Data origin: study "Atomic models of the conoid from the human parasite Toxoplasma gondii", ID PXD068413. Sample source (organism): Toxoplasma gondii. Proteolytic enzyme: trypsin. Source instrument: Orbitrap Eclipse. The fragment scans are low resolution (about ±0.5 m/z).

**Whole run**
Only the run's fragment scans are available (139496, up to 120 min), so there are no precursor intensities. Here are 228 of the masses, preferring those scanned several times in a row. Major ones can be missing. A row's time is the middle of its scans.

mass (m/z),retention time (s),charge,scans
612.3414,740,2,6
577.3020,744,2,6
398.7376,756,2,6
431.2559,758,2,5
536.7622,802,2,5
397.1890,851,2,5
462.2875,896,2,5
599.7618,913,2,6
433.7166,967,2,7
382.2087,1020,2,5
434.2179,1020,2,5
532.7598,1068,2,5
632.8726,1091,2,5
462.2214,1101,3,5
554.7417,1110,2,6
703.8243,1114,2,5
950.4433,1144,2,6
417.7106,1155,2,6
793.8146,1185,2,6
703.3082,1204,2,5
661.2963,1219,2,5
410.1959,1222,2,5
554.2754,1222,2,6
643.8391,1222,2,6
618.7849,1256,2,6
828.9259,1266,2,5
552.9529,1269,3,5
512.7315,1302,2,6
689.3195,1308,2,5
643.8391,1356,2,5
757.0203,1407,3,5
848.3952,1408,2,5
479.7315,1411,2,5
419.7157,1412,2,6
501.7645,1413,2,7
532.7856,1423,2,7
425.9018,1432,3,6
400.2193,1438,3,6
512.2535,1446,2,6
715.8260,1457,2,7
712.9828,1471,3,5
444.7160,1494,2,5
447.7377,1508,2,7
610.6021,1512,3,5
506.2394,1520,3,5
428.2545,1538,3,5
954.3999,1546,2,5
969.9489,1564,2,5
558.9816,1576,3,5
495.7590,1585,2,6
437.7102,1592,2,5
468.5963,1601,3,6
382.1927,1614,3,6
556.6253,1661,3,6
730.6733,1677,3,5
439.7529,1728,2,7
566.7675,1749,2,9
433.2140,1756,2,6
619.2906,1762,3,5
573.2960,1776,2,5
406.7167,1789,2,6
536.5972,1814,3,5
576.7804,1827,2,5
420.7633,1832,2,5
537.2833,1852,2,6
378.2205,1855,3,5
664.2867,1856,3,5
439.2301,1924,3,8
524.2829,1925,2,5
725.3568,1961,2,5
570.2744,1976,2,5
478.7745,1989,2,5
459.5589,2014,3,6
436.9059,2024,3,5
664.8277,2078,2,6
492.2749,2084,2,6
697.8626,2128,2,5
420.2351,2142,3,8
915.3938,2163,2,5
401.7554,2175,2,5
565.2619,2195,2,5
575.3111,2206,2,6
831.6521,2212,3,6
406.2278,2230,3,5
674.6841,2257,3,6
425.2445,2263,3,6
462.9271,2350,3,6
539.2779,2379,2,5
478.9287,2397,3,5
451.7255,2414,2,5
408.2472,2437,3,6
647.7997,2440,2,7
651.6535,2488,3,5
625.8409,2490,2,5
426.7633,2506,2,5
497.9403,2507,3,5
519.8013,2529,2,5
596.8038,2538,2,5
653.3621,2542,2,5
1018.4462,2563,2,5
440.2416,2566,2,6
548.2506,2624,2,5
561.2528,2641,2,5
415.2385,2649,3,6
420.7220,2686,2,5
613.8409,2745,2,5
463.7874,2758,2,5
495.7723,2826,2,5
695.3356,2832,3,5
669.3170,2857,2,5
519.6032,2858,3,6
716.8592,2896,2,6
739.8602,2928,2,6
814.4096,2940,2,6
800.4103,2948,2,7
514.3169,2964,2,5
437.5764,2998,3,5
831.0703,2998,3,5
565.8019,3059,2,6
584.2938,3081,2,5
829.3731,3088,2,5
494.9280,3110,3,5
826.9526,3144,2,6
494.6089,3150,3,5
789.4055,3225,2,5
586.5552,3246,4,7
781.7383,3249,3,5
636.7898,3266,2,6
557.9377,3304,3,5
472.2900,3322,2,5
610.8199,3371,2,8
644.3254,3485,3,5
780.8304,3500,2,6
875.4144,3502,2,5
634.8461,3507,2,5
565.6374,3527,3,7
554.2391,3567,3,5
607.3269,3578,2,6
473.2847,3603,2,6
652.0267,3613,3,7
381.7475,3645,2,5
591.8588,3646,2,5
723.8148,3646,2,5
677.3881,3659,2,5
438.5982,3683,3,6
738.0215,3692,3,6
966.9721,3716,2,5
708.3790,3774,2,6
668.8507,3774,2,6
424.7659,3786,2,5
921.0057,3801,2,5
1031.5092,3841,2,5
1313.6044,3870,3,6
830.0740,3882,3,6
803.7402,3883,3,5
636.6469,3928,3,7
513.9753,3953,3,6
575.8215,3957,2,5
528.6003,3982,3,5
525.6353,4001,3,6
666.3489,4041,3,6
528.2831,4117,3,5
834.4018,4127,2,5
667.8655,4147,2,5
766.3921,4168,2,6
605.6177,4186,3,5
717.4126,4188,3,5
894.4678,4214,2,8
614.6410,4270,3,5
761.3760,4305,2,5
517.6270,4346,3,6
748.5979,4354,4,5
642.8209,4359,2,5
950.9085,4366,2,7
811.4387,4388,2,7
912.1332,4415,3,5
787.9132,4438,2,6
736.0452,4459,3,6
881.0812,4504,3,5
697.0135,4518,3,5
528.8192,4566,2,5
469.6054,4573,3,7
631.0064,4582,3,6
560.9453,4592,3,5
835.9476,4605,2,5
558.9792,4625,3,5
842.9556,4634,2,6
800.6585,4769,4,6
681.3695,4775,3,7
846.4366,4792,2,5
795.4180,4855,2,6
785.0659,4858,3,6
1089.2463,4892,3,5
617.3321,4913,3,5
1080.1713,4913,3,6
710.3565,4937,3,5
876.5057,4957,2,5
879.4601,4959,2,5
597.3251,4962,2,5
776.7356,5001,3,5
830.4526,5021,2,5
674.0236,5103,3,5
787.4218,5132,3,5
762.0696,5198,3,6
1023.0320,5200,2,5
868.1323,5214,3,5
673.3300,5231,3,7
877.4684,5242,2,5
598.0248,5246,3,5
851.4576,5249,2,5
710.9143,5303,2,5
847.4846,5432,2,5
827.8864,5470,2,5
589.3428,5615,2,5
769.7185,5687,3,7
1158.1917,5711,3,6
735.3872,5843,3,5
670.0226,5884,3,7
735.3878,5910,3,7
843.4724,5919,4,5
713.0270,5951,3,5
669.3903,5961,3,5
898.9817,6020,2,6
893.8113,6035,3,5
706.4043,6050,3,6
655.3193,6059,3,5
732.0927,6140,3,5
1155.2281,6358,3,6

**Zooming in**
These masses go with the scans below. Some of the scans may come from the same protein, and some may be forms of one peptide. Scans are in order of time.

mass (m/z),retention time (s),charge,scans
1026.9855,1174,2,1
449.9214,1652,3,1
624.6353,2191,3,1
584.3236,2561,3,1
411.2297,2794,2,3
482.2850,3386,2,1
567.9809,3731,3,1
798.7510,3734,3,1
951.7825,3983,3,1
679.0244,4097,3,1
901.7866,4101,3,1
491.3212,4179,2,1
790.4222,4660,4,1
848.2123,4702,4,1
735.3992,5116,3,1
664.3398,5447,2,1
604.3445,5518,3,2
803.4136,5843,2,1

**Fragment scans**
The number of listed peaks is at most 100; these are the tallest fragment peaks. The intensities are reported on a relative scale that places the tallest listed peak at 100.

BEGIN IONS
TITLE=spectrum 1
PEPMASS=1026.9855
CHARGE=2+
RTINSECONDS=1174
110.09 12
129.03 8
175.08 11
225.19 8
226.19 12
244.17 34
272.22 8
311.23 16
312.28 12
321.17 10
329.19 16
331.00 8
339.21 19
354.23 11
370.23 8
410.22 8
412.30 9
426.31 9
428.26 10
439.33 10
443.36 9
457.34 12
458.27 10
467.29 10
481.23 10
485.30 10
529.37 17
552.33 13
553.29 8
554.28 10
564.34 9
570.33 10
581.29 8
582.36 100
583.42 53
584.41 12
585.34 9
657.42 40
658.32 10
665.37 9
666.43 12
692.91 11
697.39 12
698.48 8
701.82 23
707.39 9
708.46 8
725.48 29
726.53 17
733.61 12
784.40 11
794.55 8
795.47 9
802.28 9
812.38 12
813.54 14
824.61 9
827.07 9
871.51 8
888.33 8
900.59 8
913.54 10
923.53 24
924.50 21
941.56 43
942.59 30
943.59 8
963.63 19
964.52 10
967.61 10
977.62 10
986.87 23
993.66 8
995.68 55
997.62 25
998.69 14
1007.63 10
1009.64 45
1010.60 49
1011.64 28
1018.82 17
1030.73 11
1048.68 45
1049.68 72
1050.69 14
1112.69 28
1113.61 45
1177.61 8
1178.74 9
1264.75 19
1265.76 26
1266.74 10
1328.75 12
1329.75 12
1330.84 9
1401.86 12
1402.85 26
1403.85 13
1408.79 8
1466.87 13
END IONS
Fragment assignments: y2 +PK = 244.17, y4 +PS = 428.26, y5 +G = 485.30, y6 +P = 582.36, y12 = 1112.69, y14 +SE = 1328.75, y15^2+ +H = 733.61, b2 +GA = 129.03, b8 = 725.48, b9 +S = 812.38, b10 +E = 941.56, y2-H2O = 226.19, y4-H2O = 410.22, y11-H2O = 997.62, b5-H2O = 370.23, b6-H2O = 457.34, b7-H2O = 570.33, b8-H2O = 707.39, b9-H2O = 794.55, b10-H2O = 923.53, a8 = 697.39, a10 = 913.54, a11 = 1010.60, imm H = 110.09, b8 iso1 = 726.53, b10 iso1 = 942.59, y14 iso1 = 1329.75
Rank 1: GASTASLHSEPGAASM[+15.9949]PGPSPK (99%)
Source protein: Inhibitor of STAT1-dependent transcription TgIST (TGRH88_087790, A0A7J6KA90)

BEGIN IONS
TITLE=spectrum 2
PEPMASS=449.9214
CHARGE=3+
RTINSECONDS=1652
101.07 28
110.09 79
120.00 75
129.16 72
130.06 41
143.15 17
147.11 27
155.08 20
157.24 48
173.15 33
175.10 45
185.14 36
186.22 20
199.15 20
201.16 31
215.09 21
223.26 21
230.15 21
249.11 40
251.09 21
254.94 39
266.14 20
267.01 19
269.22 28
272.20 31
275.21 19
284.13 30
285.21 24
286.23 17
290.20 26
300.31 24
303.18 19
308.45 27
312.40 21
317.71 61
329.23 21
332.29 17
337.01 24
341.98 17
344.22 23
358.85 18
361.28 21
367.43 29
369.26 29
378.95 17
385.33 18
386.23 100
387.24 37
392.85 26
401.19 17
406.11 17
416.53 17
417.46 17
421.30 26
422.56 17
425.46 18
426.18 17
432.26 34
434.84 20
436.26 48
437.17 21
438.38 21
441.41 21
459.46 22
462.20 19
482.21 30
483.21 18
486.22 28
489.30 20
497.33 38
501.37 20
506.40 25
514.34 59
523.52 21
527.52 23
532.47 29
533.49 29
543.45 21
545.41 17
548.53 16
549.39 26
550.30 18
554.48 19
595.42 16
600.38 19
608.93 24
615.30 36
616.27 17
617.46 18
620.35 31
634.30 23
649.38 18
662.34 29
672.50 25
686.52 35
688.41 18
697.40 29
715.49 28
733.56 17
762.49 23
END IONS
Fragment assignments: y1 +R = 175.10, y2 +P = 272.20, y3 +G = 329.23, y4 +G = 386.23, y5 +Q = 514.34, y6 +T = 615.30, y7 +A = 686.52, b3 +IGI = 284.13, b4 +H = 421.30, b5 +Q = 549.39, b6 +L = 662.34, b7^2+ +A = 367.43, a2 = 143.15, imm H = 110.09, y4 iso1 = 387.24, y6 iso1 = 616.27
Rank 1: IGIHQLATQGGPR (99%)
Source protein: Uncharacterized protein (TGME49_292975, A0A125YQR9)

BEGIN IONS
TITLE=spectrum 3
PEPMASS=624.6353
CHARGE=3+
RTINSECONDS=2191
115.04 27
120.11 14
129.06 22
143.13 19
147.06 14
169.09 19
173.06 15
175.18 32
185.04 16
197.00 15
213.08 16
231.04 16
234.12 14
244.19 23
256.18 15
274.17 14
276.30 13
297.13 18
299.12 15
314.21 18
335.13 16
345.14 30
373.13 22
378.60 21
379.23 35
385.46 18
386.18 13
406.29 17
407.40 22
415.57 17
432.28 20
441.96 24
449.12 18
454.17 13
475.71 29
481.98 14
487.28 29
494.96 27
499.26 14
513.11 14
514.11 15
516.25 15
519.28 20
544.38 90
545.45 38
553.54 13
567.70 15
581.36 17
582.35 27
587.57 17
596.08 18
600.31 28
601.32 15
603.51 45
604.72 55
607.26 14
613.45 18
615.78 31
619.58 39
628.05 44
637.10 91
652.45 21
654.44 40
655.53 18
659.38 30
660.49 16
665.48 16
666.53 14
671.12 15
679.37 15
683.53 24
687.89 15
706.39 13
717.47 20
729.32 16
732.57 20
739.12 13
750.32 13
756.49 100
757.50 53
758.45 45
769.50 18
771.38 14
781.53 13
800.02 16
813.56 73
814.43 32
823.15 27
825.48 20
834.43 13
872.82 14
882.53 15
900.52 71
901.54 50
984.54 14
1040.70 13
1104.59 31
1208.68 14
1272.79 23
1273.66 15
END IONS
Fragment assignments: y1 +R = 175.18, y2 +V = 274.17, y4^2+ +NV = 244.19, y5 +G = 544.38, y6 +D = 659.38, y7 +P = 756.49, y8 +G = 813.56, y8^2+ = 407.40, y9 +S = 900.52, y11 +GM[+15.9949] = 1104.59, y13^2+ +PA = 637.10, b2 +AA = 143.13, b3 +I = 256.18, b6 +GGE = 499.26, b7 +T = 600.31, b10 +PAG = 825.48, b14^2+ = 607.26, y9-H2O = 882.53, b7-H2O = 582.35, b8-H2O = 679.37, b18^2+ or y17-H2O^2+ = 800.02, y5 iso1 = 545.45, y6 iso1 = 660.49, y7 iso1 = 757.50, y8 iso1 = 814.43, y9 iso1 = 901.54
Rank 1: AAIGGETPAGM[+15.9949]SGPDGNVVR (99%)
Source protein: Inhibitor of STAT1-dependent transcription TgIST (TGRH88_087790, A0A7J6KA90)

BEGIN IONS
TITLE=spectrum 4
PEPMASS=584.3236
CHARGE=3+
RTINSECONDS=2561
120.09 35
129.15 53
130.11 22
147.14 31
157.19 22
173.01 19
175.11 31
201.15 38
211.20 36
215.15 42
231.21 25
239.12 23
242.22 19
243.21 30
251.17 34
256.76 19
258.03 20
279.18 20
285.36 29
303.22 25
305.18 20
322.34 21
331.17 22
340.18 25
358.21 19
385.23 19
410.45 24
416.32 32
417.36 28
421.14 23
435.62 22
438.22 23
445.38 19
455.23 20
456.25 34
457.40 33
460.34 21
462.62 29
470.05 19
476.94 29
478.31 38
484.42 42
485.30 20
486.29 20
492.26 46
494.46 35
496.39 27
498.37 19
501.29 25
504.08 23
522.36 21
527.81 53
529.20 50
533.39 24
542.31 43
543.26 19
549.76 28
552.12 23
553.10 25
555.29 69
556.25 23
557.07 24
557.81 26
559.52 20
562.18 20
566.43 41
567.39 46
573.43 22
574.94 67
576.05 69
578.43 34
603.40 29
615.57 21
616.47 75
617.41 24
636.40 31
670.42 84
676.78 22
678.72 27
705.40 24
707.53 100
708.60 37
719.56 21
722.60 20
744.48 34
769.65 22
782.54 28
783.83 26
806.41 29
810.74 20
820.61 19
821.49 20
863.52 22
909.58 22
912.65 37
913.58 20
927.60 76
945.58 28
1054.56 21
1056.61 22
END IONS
Fragment assignments: y1 +R = 175.11, y2 +Q = 303.22, y3 +I = 416.32, y4 +I = 529.20, y5 +S = 616.47, y6 +Q = 744.48, y9 +GGS = 945.58, b5 = 494.46, b7 +AA = 636.40, b8 +A = 707.53, b9 +V = 806.41, b10 +G = 863.52, y1-H2O = 157.19, prec-H2O^3+ = 578.43, y5 iso1 = 617.41, b8 iso1 = 708.60
Rank 1: GSLVHAAAVGGSQSIIQR (99%)
Source protein: Ankyrin repeat-containing protein (TGME49_254660, S8F765)

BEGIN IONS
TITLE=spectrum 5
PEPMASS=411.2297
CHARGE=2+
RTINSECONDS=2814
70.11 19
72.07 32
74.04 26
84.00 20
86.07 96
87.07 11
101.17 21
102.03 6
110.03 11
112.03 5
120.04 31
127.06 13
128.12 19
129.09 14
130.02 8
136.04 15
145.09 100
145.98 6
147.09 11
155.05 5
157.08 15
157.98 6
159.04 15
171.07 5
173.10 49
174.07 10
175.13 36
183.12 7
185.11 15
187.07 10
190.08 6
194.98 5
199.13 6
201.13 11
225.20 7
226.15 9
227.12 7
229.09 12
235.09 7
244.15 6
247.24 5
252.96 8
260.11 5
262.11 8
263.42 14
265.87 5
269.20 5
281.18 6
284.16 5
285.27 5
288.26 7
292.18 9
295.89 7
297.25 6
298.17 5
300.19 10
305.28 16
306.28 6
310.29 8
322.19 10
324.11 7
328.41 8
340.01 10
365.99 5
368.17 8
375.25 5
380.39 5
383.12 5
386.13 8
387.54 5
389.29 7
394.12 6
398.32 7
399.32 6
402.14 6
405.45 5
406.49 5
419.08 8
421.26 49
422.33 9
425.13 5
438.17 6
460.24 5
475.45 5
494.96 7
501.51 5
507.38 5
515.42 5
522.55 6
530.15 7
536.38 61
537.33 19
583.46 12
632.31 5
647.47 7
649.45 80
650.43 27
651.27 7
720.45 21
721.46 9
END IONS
Fragment assignments: y1 +R = 175.13, y2 +F = 322.19, y3 +V = 421.26, y4 +D = 536.38, y5 +L = 649.45, y6 +A = 720.45, b2 +TA = 173.10, y1-H2O = 157.08, b2-H2O = 155.05, a1 = 74.04, a2 = 145.09, imm V = 72.07, imm L/I = 86.07, imm F = 120.04, y3 iso1 = 422.33, y4 iso1 = 537.33, y5 iso1 = 650.43, y6 iso1 = 721.46
Rank 1: TALDVFR (99%)
Source protein: Inhibitor of STAT1-dependent transcription TgIST (TGRH88_087790, A0A7J6KA90)

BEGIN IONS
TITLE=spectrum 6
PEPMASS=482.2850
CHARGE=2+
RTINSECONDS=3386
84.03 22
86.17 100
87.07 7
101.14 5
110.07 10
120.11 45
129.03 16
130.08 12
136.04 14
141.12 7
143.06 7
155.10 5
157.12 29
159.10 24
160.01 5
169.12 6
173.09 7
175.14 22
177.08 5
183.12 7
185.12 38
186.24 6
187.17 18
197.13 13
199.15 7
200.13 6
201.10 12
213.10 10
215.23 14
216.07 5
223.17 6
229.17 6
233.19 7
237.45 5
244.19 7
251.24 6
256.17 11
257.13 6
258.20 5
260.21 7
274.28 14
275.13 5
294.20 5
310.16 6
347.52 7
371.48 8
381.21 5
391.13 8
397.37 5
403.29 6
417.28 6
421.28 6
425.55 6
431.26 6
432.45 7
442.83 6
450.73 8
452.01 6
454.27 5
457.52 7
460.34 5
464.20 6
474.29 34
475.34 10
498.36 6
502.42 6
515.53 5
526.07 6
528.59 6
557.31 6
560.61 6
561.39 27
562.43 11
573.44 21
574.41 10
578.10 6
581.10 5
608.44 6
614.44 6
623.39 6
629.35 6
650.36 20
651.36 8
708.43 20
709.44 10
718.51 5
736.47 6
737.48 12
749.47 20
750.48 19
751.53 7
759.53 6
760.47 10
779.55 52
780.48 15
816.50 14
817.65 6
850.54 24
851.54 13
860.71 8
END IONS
Fragment assignments: y1 +R = 175.14, y2 +V = 274.28, y4 +SL = 474.29, y5 +S = 561.39, y6 +F = 708.43, y7 +A = 779.55, y8 +A = 850.54, b2 +LA = 185.12, b3 +A = 256.17, b4 +F = 403.29, y1-H2O or a2 = 157.12, imm F = 120.11, y4 iso1 = 475.34, y5 iso1 = 562.43, y6 iso1 = 709.44, y7 iso1 = 780.48, y8 iso1 = 851.54
Rank 1: LAAFSSLVR (99%)
Source protein: Uncharacterized protein (TGME49_292975, A0A125YQR9)

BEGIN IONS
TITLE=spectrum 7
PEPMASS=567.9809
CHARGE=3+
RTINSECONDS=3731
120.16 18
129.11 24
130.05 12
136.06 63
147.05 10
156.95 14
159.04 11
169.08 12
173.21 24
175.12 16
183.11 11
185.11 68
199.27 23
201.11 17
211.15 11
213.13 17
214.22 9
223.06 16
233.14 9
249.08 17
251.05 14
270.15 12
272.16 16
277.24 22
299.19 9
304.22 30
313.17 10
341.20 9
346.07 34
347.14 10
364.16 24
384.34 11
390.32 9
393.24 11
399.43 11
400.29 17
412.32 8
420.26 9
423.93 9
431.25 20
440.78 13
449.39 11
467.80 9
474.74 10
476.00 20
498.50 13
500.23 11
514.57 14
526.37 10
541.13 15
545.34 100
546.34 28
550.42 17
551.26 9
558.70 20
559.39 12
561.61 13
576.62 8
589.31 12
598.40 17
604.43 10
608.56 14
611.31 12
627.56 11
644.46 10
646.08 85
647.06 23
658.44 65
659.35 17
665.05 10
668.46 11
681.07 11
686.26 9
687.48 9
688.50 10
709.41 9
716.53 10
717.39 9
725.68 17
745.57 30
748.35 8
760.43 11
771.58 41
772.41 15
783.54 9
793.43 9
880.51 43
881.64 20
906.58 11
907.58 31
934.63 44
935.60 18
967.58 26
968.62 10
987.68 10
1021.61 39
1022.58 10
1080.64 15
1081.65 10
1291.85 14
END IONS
Fragment assignments: y1 +R = 175.12, y2 +E = 304.22, y5 +LGD = 589.31, y7 +HG = 783.54, y8 +P = 880.51, y8^2+ = 440.78, y9 +S = 967.58, y10 +L = 1080.64, y10^2+ = 541.13, y12^2+ +PL = 646.08, y15^2+ +GAA = 745.57, b2 +VL = 213.13, b3 +G = 270.15, b4 +A = 341.20, b5 +A = 412.32, b7-H2O = 604.43, a2 = 185.11, y8 iso1 = 881.64, y9 iso1 = 968.62, y10 iso1 = 1081.65
Rank 1: VLGAAPLLSPHGLGDER (99%)
Source protein: Uncharacterized protein (TGME49_292975, A0A125YQR9)

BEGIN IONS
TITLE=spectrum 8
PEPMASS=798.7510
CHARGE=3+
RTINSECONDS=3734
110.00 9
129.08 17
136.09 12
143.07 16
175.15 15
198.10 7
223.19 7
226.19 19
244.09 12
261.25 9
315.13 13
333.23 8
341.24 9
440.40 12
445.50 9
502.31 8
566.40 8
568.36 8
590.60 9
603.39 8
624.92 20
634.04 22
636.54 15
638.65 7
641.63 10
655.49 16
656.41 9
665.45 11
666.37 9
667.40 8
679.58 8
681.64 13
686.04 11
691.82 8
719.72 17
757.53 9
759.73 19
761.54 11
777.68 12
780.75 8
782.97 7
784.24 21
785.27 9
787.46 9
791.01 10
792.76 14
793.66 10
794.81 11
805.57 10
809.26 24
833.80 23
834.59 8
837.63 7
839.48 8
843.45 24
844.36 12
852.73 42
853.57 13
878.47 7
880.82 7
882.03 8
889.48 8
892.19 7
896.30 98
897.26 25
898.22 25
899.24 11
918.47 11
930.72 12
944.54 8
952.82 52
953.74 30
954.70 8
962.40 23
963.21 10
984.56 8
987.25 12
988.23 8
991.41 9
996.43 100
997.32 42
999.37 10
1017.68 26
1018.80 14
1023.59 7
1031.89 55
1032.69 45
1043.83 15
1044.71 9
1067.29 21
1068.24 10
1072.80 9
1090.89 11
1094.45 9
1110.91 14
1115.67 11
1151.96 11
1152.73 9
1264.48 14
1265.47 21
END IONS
Fragment assignments: y11 = 1115.67, y12^2+ +R = 636.54, y13^2+ +V = 686.04, y14^2+ +F = 759.73, y15^2+ +V = 809.26, y16^2+ +S = 852.73, y17^2+ +S = 896.30, y18^2+ +L = 952.82, y19^2+ +S = 996.43, y20^2+ +A = 1031.89, y21^2+ +A = 1067.29, b4 = 333.23, y3-H2O = 341.24, b4-H2O = 315.13, y1 or b2 = 175.15, b3-H2O or y4^2+ = 244.09, y22^2+ or b23^2+ = 1110.91
Rank 1: SSSAASLSSVFVRPSSAQASQLAR (99%)
Source protein: Uncharacterized protein (TGME49_292975, A0A125YQR9)

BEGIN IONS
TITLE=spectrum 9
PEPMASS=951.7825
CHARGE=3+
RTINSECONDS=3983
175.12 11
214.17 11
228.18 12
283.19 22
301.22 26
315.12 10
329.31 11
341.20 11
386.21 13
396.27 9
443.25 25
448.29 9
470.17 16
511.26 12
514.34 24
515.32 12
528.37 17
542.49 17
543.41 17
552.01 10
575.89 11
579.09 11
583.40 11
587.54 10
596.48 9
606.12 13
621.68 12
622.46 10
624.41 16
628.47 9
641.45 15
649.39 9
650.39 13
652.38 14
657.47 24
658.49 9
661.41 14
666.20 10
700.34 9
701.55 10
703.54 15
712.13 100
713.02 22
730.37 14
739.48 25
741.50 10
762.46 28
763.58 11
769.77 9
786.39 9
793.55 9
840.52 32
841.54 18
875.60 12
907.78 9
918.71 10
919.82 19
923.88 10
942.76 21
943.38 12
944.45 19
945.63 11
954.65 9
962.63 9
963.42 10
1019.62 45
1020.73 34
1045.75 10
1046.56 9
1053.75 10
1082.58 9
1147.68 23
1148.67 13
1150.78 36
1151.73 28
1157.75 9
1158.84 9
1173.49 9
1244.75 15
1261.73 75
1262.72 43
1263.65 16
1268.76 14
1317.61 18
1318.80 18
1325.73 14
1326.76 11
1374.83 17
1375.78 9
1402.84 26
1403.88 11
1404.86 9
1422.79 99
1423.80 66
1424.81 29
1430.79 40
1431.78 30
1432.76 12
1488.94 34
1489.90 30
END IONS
Fragment assignments: y1 +R = 175.12, y4 +ATT = 448.29, y6 +GF = 652.38, y7 +S = 739.48, y8 +T = 840.52, y10 +EI = 1082.58, y12 +GE = 1268.76, y13 +G = 1325.73, y14 +P = 1422.79, y14^2+ = 712.13, b9 = 944.45, b11^2+ +TG = 552.01, b12 +A = 1173.49, b12^2+ = 587.54, b14 +SG = 1317.61, b15 +L = 1430.79, y8 iso1 = 841.54, b9 iso1 = 945.63, b14 iso1 = 1318.80, y13 iso1 = 1326.76, y14 iso1 = 1423.80, b15 iso1 = 1431.78
Rank 1: EDDRNVSGATGASGLPGGEEITSGFATTR at M+1 (98%)
Source protein: Uncharacterized protein (TGME49_292975, A0A125YQR9)

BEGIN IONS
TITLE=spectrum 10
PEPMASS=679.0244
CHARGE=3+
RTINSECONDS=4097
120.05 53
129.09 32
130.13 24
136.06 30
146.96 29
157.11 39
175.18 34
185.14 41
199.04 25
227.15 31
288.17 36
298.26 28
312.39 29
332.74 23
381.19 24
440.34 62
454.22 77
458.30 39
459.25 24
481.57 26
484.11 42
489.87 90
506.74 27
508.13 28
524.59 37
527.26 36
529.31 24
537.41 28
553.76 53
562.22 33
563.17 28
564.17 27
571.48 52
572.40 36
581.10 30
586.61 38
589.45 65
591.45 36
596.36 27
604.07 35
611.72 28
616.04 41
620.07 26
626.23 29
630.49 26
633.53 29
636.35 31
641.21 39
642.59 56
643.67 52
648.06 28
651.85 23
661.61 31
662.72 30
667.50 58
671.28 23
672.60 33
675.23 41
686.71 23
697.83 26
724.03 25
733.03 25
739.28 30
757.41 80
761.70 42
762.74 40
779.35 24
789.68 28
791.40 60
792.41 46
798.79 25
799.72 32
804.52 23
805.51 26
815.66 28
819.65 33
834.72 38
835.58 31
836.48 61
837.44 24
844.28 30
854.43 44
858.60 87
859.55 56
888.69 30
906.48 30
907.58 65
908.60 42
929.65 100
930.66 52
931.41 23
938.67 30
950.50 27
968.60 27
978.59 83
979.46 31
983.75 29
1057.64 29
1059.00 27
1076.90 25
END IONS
Fragment assignments: y1 +R = 175.18, y2 +L = 288.17, y4 +GL = 458.30, y5 +L = 571.48, y6 +A = 642.59, y7 +D = 757.41, y8 +T = 858.60, y9 +A = 929.65, y10 +Q = 1057.64, y10^2+ = 529.31, y16^2+ = 798.79, b4 = 440.34, b5 +S = 527.26, b8 +PPD = 836.48, b9 +A = 907.58, b10 +A = 978.59, b10^2+ = 489.87, b11^2+ +Q = 553.76, b12^2+ +A = 589.45, b15^2+ +TDA = 733.03, b15-H2O^2+ = 724.03, b16^2+ or y16-H2O^2+ = 789.68, b8 iso1 = 837.44, y8 iso1 = 859.55, b9 iso1 = 908.60, y9 iso1 = 930.66, b10 iso1 = 979.46
Rank 1: RPGESPPDAAQATDALGLLR (99%)
Source protein: Uncharacterized protein (TGME49_292975, A0A125YQR9)

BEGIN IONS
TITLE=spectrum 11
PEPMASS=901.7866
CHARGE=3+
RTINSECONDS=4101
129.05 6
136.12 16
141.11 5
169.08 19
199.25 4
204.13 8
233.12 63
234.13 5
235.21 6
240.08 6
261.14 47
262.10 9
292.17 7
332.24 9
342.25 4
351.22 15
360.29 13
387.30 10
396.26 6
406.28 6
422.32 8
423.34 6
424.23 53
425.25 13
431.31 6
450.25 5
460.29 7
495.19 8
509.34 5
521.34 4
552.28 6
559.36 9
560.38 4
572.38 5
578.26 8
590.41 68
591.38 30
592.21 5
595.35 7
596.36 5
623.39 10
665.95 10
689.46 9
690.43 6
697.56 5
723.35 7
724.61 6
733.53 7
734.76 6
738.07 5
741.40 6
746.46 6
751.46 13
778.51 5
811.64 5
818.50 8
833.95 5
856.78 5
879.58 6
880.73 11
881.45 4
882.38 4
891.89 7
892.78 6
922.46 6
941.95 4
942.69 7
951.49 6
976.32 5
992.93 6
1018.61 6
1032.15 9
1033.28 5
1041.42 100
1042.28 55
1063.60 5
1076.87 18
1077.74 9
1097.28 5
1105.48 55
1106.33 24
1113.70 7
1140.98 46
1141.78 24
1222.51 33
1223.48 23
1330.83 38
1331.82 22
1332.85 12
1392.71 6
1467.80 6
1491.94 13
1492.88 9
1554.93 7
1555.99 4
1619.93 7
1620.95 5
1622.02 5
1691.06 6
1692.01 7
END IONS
Fragment assignments: y2 +GK = 204.13, y3 +F = 351.22, y4 +A = 422.32, y6 +PA = 590.41, y7 +V = 689.46, y8 +E = 818.50, y10 +SL = 1018.61, y14 = 1330.83, y14^2+ = 665.95, y15 +H = 1467.80, y16 +S = 1554.93, y19^2+ +TVQ = 941.95, y21^2+ +PT = 1041.42, y22^2+ +A = 1076.87, y23^2+ +G = 1105.48, y24^2+ +A = 1140.98, y25^2+ +Y = 1222.51, b2 +M[+15.9949]L = 261.14, b3 +Y = 424.23, b4 +A = 495.19, b5 +G = 552.28, b6 +A = 623.39, b9 +PTT = 922.46, y6-H2O = 572.38, y21-H2O^2+ = 1032.15, b3-H2O = 406.28, a2 = 233.12, a3 = 396.26, imm Y = 136.12, b3 iso1 = 425.25, y6 iso1 = 591.38, y14 iso1 = 1331.82, y16 iso1 = 1555.99
Rank 1: M[+15.9949]LYAGAPTTVQSHPGSASLEVPAAFGK (99%)
Source protein: Inhibitor of STAT1-dependent transcription TgIST (TGRH88_087790, A0A7J6KA90)

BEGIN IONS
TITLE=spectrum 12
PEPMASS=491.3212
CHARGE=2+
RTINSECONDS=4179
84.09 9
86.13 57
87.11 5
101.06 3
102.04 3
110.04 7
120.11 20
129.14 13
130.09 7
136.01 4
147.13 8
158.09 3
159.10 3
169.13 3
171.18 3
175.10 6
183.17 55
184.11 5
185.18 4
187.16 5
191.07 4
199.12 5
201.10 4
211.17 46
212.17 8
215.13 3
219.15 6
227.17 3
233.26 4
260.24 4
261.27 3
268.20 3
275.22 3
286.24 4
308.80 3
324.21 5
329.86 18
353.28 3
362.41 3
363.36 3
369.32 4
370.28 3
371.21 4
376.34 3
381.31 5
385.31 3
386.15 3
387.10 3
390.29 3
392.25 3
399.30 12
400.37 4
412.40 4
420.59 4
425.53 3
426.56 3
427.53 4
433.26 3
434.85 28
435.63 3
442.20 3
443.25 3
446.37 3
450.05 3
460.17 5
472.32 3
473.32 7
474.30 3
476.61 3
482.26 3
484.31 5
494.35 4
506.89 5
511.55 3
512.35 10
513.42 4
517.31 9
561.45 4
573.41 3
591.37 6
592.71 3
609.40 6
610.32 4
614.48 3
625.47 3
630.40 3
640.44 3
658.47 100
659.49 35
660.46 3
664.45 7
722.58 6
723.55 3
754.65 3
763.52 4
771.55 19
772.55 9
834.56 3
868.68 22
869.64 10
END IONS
Fragment assignments: y1 +K = 147.13, y2 +I = 260.24, y5 +TSL = 561.45, y6 +P = 658.47, y6^2+ = 329.86, y7 +L = 771.55, y8 +P = 868.68, y8^2+ = 434.85, b2 +IP = 211.17, b3 +L = 324.21, b6 +PTS = 609.40, b7 +L = 722.58, y1-H2O = 129.14, y6-H2O = 640.44, b6-H2O = 591.37, a2 = 183.17, y6 iso1 = 659.49, b7 iso1 = 723.55, y7 iso1 = 772.55, y8 iso1 = 869.64
Rank 1: IPLPTSLIK (99%)
Source protein: Uncharacterized protein (TGME49_292975, A0A125YQR9)

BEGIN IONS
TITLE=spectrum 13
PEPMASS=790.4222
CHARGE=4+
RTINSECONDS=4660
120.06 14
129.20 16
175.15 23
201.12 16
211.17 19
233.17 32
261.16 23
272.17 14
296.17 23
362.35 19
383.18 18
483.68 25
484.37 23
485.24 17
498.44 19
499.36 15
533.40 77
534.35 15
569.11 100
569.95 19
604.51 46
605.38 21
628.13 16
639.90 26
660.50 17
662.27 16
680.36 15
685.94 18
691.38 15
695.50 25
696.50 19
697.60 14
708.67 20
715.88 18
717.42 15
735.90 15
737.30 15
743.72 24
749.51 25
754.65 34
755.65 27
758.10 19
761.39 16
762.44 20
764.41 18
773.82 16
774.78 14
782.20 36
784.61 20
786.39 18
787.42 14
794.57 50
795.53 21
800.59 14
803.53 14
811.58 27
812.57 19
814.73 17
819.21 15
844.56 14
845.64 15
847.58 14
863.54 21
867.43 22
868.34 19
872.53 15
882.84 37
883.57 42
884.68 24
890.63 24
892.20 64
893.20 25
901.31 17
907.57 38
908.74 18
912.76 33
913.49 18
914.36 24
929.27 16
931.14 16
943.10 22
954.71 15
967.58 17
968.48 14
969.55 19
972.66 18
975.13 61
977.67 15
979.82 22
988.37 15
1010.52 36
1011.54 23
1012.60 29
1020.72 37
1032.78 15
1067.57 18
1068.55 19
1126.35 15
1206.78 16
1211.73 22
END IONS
Fragment assignments: y6 = 695.50, y7 +V = 794.57, y8 +I = 907.57, y9 +L = 1020.72, y11 +SV = 1206.78, b2 +M[+15.9949]I = 261.16, b3 +T = 362.35, b16^2+ = 863.54, b21^2+ = 1126.35, y1-H2O = 129.20, a1 = 120.06, a2 = 233.17, y7 iso1 = 795.53, y8 iso1 = 908.74
Rank 1: M[+15.9949]ITEGGVSINHQQVTNPESVLIVGQHILK at M+1 (85%) or [+42.0106]-SQHGSRQLIASIIHLHGNTTVALLFC[+57.0215]SR (10%)

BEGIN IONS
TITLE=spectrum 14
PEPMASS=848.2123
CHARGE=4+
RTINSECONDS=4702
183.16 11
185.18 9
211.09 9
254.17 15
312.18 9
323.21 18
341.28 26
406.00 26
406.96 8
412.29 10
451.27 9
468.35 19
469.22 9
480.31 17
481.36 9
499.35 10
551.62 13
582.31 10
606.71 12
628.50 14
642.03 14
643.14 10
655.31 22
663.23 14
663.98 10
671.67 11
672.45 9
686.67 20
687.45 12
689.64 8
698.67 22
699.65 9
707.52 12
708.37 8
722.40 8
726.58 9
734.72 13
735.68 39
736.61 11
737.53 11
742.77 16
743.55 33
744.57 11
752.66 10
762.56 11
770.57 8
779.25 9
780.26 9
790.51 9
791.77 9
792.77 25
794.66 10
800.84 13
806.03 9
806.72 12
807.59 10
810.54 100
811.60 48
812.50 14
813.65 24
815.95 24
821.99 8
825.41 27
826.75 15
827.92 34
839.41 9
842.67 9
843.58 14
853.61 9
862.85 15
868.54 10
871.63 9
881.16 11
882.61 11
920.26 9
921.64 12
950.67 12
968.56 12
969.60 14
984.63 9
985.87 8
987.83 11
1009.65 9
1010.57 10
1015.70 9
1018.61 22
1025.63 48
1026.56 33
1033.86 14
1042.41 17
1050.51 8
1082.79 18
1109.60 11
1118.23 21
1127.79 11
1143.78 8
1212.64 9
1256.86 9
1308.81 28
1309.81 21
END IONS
Fragment assignments: y4 = 468.35, y8 = 810.54, y10 +SA = 968.56, y11 +G = 1025.63, y14 +PSV = 1308.81, b2 +LP = 211.09, b11 = 1127.79, b13^2+ +GA = 628.50, b15^2+ +SA = 707.52, b17^2+ +AV = 792.77, b19^2+ +SA = 871.63, b20^2+ +P = 920.26, b9-H2O = 868.54, a2 = 183.16, y8 iso1 = 811.60, y11 iso1 = 1026.56, y14 iso1 = 1309.81
Rank 1: LPPASVIAHQLGASAAVSAPGVSPSVGSAPSASPPVR (90%)
Source protein: Inhibitor of STAT1-dependent transcription TgIST (TGRH88_087790, A0A7J6KA90)

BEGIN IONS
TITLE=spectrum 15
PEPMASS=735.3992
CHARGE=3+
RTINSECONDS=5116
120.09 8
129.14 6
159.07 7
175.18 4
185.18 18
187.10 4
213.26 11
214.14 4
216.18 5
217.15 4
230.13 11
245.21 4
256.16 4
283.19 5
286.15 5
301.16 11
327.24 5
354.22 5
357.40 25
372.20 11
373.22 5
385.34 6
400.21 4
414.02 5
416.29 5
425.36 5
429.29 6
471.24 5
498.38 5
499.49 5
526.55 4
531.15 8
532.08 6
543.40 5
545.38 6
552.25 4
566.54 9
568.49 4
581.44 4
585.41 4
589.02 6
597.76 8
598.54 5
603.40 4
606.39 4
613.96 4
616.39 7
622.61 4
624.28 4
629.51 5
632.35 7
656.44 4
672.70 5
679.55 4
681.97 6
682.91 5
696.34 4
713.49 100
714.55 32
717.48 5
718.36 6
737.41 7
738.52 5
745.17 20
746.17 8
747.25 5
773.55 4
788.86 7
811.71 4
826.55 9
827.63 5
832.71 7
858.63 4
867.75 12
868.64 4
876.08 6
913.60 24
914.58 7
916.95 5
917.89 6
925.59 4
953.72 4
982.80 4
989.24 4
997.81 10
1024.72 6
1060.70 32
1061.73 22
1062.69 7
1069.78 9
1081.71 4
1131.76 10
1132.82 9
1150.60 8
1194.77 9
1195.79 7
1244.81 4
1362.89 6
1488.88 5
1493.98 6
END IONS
Fragment assignments: y1 +R = 175.18, y4 +AGP = 400.21, y7 +HAE = 737.41, y10 +PLL = 1060.70, y11 +A = 1131.76, y11^2+ = 566.54, y12 +L = 1244.81, y14 +PF = 1488.88, y14^2+ = 745.17, y17^2+ +ASS = 867.75, b2 +SA = 159.07, b3 +A = 230.13, b4 +A = 301.16, b5 +A = 372.20, b6 +V = 471.24, b4-H2O = 283.19, b5-H2O = 354.22, imm F = 120.09, y10 iso1 = 1061.73, y11 iso1 = 1132.82
Rank 1: SAAAAVASSPFLAPLLHAEAGPR (99%)
Source protein: Uncharacterized protein (TGME49_292975, A0A125YQR9)

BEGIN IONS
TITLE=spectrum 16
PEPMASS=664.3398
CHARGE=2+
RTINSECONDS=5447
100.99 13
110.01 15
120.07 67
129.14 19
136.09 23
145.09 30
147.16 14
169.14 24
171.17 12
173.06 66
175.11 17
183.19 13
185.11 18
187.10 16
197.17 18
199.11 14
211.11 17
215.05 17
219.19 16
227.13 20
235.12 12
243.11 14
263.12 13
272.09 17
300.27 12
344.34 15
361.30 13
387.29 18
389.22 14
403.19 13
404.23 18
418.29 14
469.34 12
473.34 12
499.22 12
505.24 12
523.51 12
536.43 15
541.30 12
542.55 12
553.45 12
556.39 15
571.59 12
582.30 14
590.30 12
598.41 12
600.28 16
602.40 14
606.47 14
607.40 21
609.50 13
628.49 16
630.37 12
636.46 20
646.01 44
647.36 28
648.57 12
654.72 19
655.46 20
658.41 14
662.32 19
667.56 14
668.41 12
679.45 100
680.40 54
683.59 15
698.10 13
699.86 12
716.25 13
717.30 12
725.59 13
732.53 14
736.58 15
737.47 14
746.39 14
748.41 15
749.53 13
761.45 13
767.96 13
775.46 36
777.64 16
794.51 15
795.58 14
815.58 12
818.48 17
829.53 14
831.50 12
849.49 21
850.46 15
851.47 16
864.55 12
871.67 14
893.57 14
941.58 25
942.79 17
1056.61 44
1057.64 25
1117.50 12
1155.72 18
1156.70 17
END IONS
Fragment assignments: y1 +R = 175.11, y3 +FF = 469.34, y4 +L = 582.30, y5 +P = 679.45, y6 +D = 794.51, y7 +F = 941.58, y8 +D = 1056.61, y9 +V = 1155.72, b2 +TA = 173.06, b3 +V = 272.09, b4 +D = 387.29, b7 +FDP = 746.39, a2 = 145.09, prec-H2O^2+ = 655.46, imm F = 120.07, y5 iso1 = 680.40, y8 iso1 = 1057.64, y9 iso1 = 1156.70
Rank 1: TAVDFDPLFFR (99%)
Source protein: Uncharacterized protein (TGME49_292975, A0A125YQR9)

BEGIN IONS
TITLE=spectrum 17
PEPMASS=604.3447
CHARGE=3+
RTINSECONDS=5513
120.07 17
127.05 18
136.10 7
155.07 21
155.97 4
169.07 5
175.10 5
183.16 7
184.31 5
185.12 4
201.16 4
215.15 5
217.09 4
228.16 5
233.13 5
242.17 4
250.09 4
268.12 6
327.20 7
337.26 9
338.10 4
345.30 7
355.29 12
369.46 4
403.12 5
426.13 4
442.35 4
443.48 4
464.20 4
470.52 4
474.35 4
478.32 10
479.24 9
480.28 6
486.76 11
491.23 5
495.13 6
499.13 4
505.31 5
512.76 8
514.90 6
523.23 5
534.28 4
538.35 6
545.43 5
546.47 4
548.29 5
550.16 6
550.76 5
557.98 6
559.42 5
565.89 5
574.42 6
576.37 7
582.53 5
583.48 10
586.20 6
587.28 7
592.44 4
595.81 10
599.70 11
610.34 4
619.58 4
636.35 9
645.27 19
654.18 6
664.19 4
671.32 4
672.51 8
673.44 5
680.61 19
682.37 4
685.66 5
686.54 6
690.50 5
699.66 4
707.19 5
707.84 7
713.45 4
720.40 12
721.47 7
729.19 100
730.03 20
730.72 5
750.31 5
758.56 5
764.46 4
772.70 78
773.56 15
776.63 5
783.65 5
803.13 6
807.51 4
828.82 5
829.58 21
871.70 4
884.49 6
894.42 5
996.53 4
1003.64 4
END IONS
Fragment assignments: y1 +R = 175.10, y3 +FR = 478.32, y5 +PD = 690.50, y8 +SIL = 1003.64, y11^2+ +TLA = 645.27, y12^2+ +A = 680.61, y13^2+ +P = 729.19, y14^2+ +S = 772.70, b2 +GP = 155.07, b3 +L = 268.12, b4 +S = 355.29, b6 +PA = 523.23, b4-H2O = 337.26, a2 = 127.05, y11-NH3^2+ or y11-H2O^2+ = 636.35, imm F = 120.07
Rank 1: GPLSPATLASILPDFRR (99%)
Source protein: Uncharacterized protein (TGME49_292975, A0A125YQR9)

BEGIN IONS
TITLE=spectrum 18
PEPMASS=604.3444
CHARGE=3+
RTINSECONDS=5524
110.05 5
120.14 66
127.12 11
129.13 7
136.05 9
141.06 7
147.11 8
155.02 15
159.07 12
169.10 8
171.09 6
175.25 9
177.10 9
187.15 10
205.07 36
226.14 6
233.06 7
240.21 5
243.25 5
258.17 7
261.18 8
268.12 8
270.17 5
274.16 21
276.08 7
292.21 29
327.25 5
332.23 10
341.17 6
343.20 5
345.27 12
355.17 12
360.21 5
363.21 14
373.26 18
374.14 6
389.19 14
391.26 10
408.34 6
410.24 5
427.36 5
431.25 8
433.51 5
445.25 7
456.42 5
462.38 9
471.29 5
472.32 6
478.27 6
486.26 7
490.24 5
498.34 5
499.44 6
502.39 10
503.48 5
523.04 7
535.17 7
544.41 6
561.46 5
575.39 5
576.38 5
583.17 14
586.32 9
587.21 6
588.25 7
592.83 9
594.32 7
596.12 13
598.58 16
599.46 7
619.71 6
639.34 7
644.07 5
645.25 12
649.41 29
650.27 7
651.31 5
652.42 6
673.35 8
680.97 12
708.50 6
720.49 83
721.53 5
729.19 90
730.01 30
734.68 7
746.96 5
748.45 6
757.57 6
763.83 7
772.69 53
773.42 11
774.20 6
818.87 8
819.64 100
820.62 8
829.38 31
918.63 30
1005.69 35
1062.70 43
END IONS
The same precursor as scan 17 and at about the same time. Shared peaks include that scan's b2, b3, b4, y1, y3, y11^2+, y13^2+ and y14^2+.
Fragment assignments: y1 +R = 175.25, y3 +FR = 478.27, y8^2+ = 502.39, y10^2+ +LA = 594.32, y11^2+ +T = 645.25, y13^2+ +PA = 729.19, y14^2+ +S = 772.69, y15^2+ +L = 829.38, b2 +GP = 155.02, b3 +L = 268.12, b4 +S = 355.17, y5-NH3 = 673.35, a2 = 127.12, prec-H2O^3+ = 598.58, imm F = 120.14
Rank 1: GPLSPATLASILPDFRR (99%)
Source protein: Uncharacterized protein (TGME49_292975, A0A125YQR9)

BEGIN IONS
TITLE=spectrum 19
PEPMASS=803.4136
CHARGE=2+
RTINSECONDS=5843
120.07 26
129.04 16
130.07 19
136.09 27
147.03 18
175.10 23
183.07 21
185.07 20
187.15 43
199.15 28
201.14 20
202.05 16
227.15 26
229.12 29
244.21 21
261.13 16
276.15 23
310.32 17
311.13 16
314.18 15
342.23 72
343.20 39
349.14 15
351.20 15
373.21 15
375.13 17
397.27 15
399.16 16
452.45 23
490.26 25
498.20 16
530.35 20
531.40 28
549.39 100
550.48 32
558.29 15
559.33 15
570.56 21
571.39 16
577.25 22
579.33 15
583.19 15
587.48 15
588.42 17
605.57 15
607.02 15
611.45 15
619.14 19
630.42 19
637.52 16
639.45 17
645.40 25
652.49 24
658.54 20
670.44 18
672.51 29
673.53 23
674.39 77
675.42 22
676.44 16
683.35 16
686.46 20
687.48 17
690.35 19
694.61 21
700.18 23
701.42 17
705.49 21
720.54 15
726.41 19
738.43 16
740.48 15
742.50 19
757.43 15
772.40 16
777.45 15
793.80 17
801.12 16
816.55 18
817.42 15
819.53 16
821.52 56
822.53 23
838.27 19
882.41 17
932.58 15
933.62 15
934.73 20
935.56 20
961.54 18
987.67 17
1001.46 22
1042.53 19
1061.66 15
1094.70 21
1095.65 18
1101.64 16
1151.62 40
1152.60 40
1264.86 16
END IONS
Fragment assignments: y1 +K = 147.03, y2 +E = 276.15, y5 +TAE = 577.25, y6 +P = 674.39, y7 +F = 821.52, y9 +C[+57.0215]L = 1094.70, y10 +G = 1151.62, b2 +LD = 229.12, b3 +L = 342.23, b6 +LGC[+57.0215] = 672.51, b8 +LF = 932.58, a2 = 201.14, a3 = 314.18, imm F = 120.07, y6 iso1 = 675.42, y7 iso1 = 822.53, y9 iso1 = 1095.65
Rank 1: LDLLGC[+57.0215]LFPTAEEK (99%)
Source protein: Uncharacterized protein (TGME49_292975, A0A125YQR9)

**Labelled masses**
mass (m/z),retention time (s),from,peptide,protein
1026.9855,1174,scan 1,GASTASLHSEPGAASM[+15.9949]PGPSPK,Inhibitor of STAT1-dependent transcription TgIST (A0A7J6KA90)
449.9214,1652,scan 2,IGIHQLATQGGPR,Uncharacterized protein (A0A125YQR9)
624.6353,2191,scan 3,AAIGGETPAGM[+15.9949]SGPDGNVVR,Inhibitor of STAT1-dependent transcription TgIST (A0A7J6KA90)
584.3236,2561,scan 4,GSLVHAAAVGGSQSIIQR,Ankyrin repeat-containing protein (S8F765)
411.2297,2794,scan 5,TALDVFR,Inhibitor of STAT1-dependent transcription TgIST (A0A7J6KA90)
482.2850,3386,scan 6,LAAFSSLVR,Uncharacterized protein (A0A125YQR9)
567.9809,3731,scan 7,VLGAAPLLSPHGLGDER,Uncharacterized protein (A0A125YQR9)
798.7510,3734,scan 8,SSSAASLSSVFVRPSSAQASQLAR,Uncharacterized protein (A0A125YQR9)
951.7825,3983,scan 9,EDDRNVSGATGASGLPGGEEITSGFATTR at M+1,Uncharacterized protein (A0A125YQR9)
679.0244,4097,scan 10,RPGESPPDAAQATDALGLLR,Uncharacterized protein (A0A125YQR9)
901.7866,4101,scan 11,M[+15.9949]LYAGAPTTVQSHPGSASLEVPAAFGK,Inhibitor of STAT1-dependent transcription TgIST (A0A7J6KA90)
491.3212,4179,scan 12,IPLPTSLIK,Uncharacterized protein (A0A125YQR9)
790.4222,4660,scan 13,M[+15.9949]ITEGGVSINHQQVTNPESVLIVGQHILK at M+1,-
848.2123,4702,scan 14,LPPASVIAHQLGASAAVSAPGVSPSVGSAPSASPPVR,Inhibitor of STAT1-dependent transcription TgIST (A0A7J6KA90)
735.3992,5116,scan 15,SAAAAVASSPFLAPLLHAEAGPR,Uncharacterized protein (A0A125YQR9)
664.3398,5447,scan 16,TAVDFDPLFFR,Uncharacterized protein (A0A125YQR9)
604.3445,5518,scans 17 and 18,GPLSPATLASILPDFRR,Uncharacterized protein (A0A125YQR9)
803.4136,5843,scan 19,LDLLGC[+57.0215]LFPTAEEK,Uncharacterized protein (A0A125YQR9)

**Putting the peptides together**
- Scans 1, 3, 5, 11 and 14: 5 peptides of Inhibitor of STAT1-dependent transcription TgIST (TGRH88_087790, A0A7J6KA90). These scans cover residues 335-341, 556-577, 624-650, 675-694 and 836-872 of its 890 residues.
- Scans 2, 6, 7, 8, 9, 10, 12, 15, 16, 17, 18 and 19: 11 peptides of Uncharacterized protein (TGME49_292975, A0A125YQR9). These scans cover residues 165-187, 293-312, 334-374, 485-495, 807-823, 875-883, 1216-1228, 1618-1626, 1948-1976 and 2222-2235 of its 2746 residues.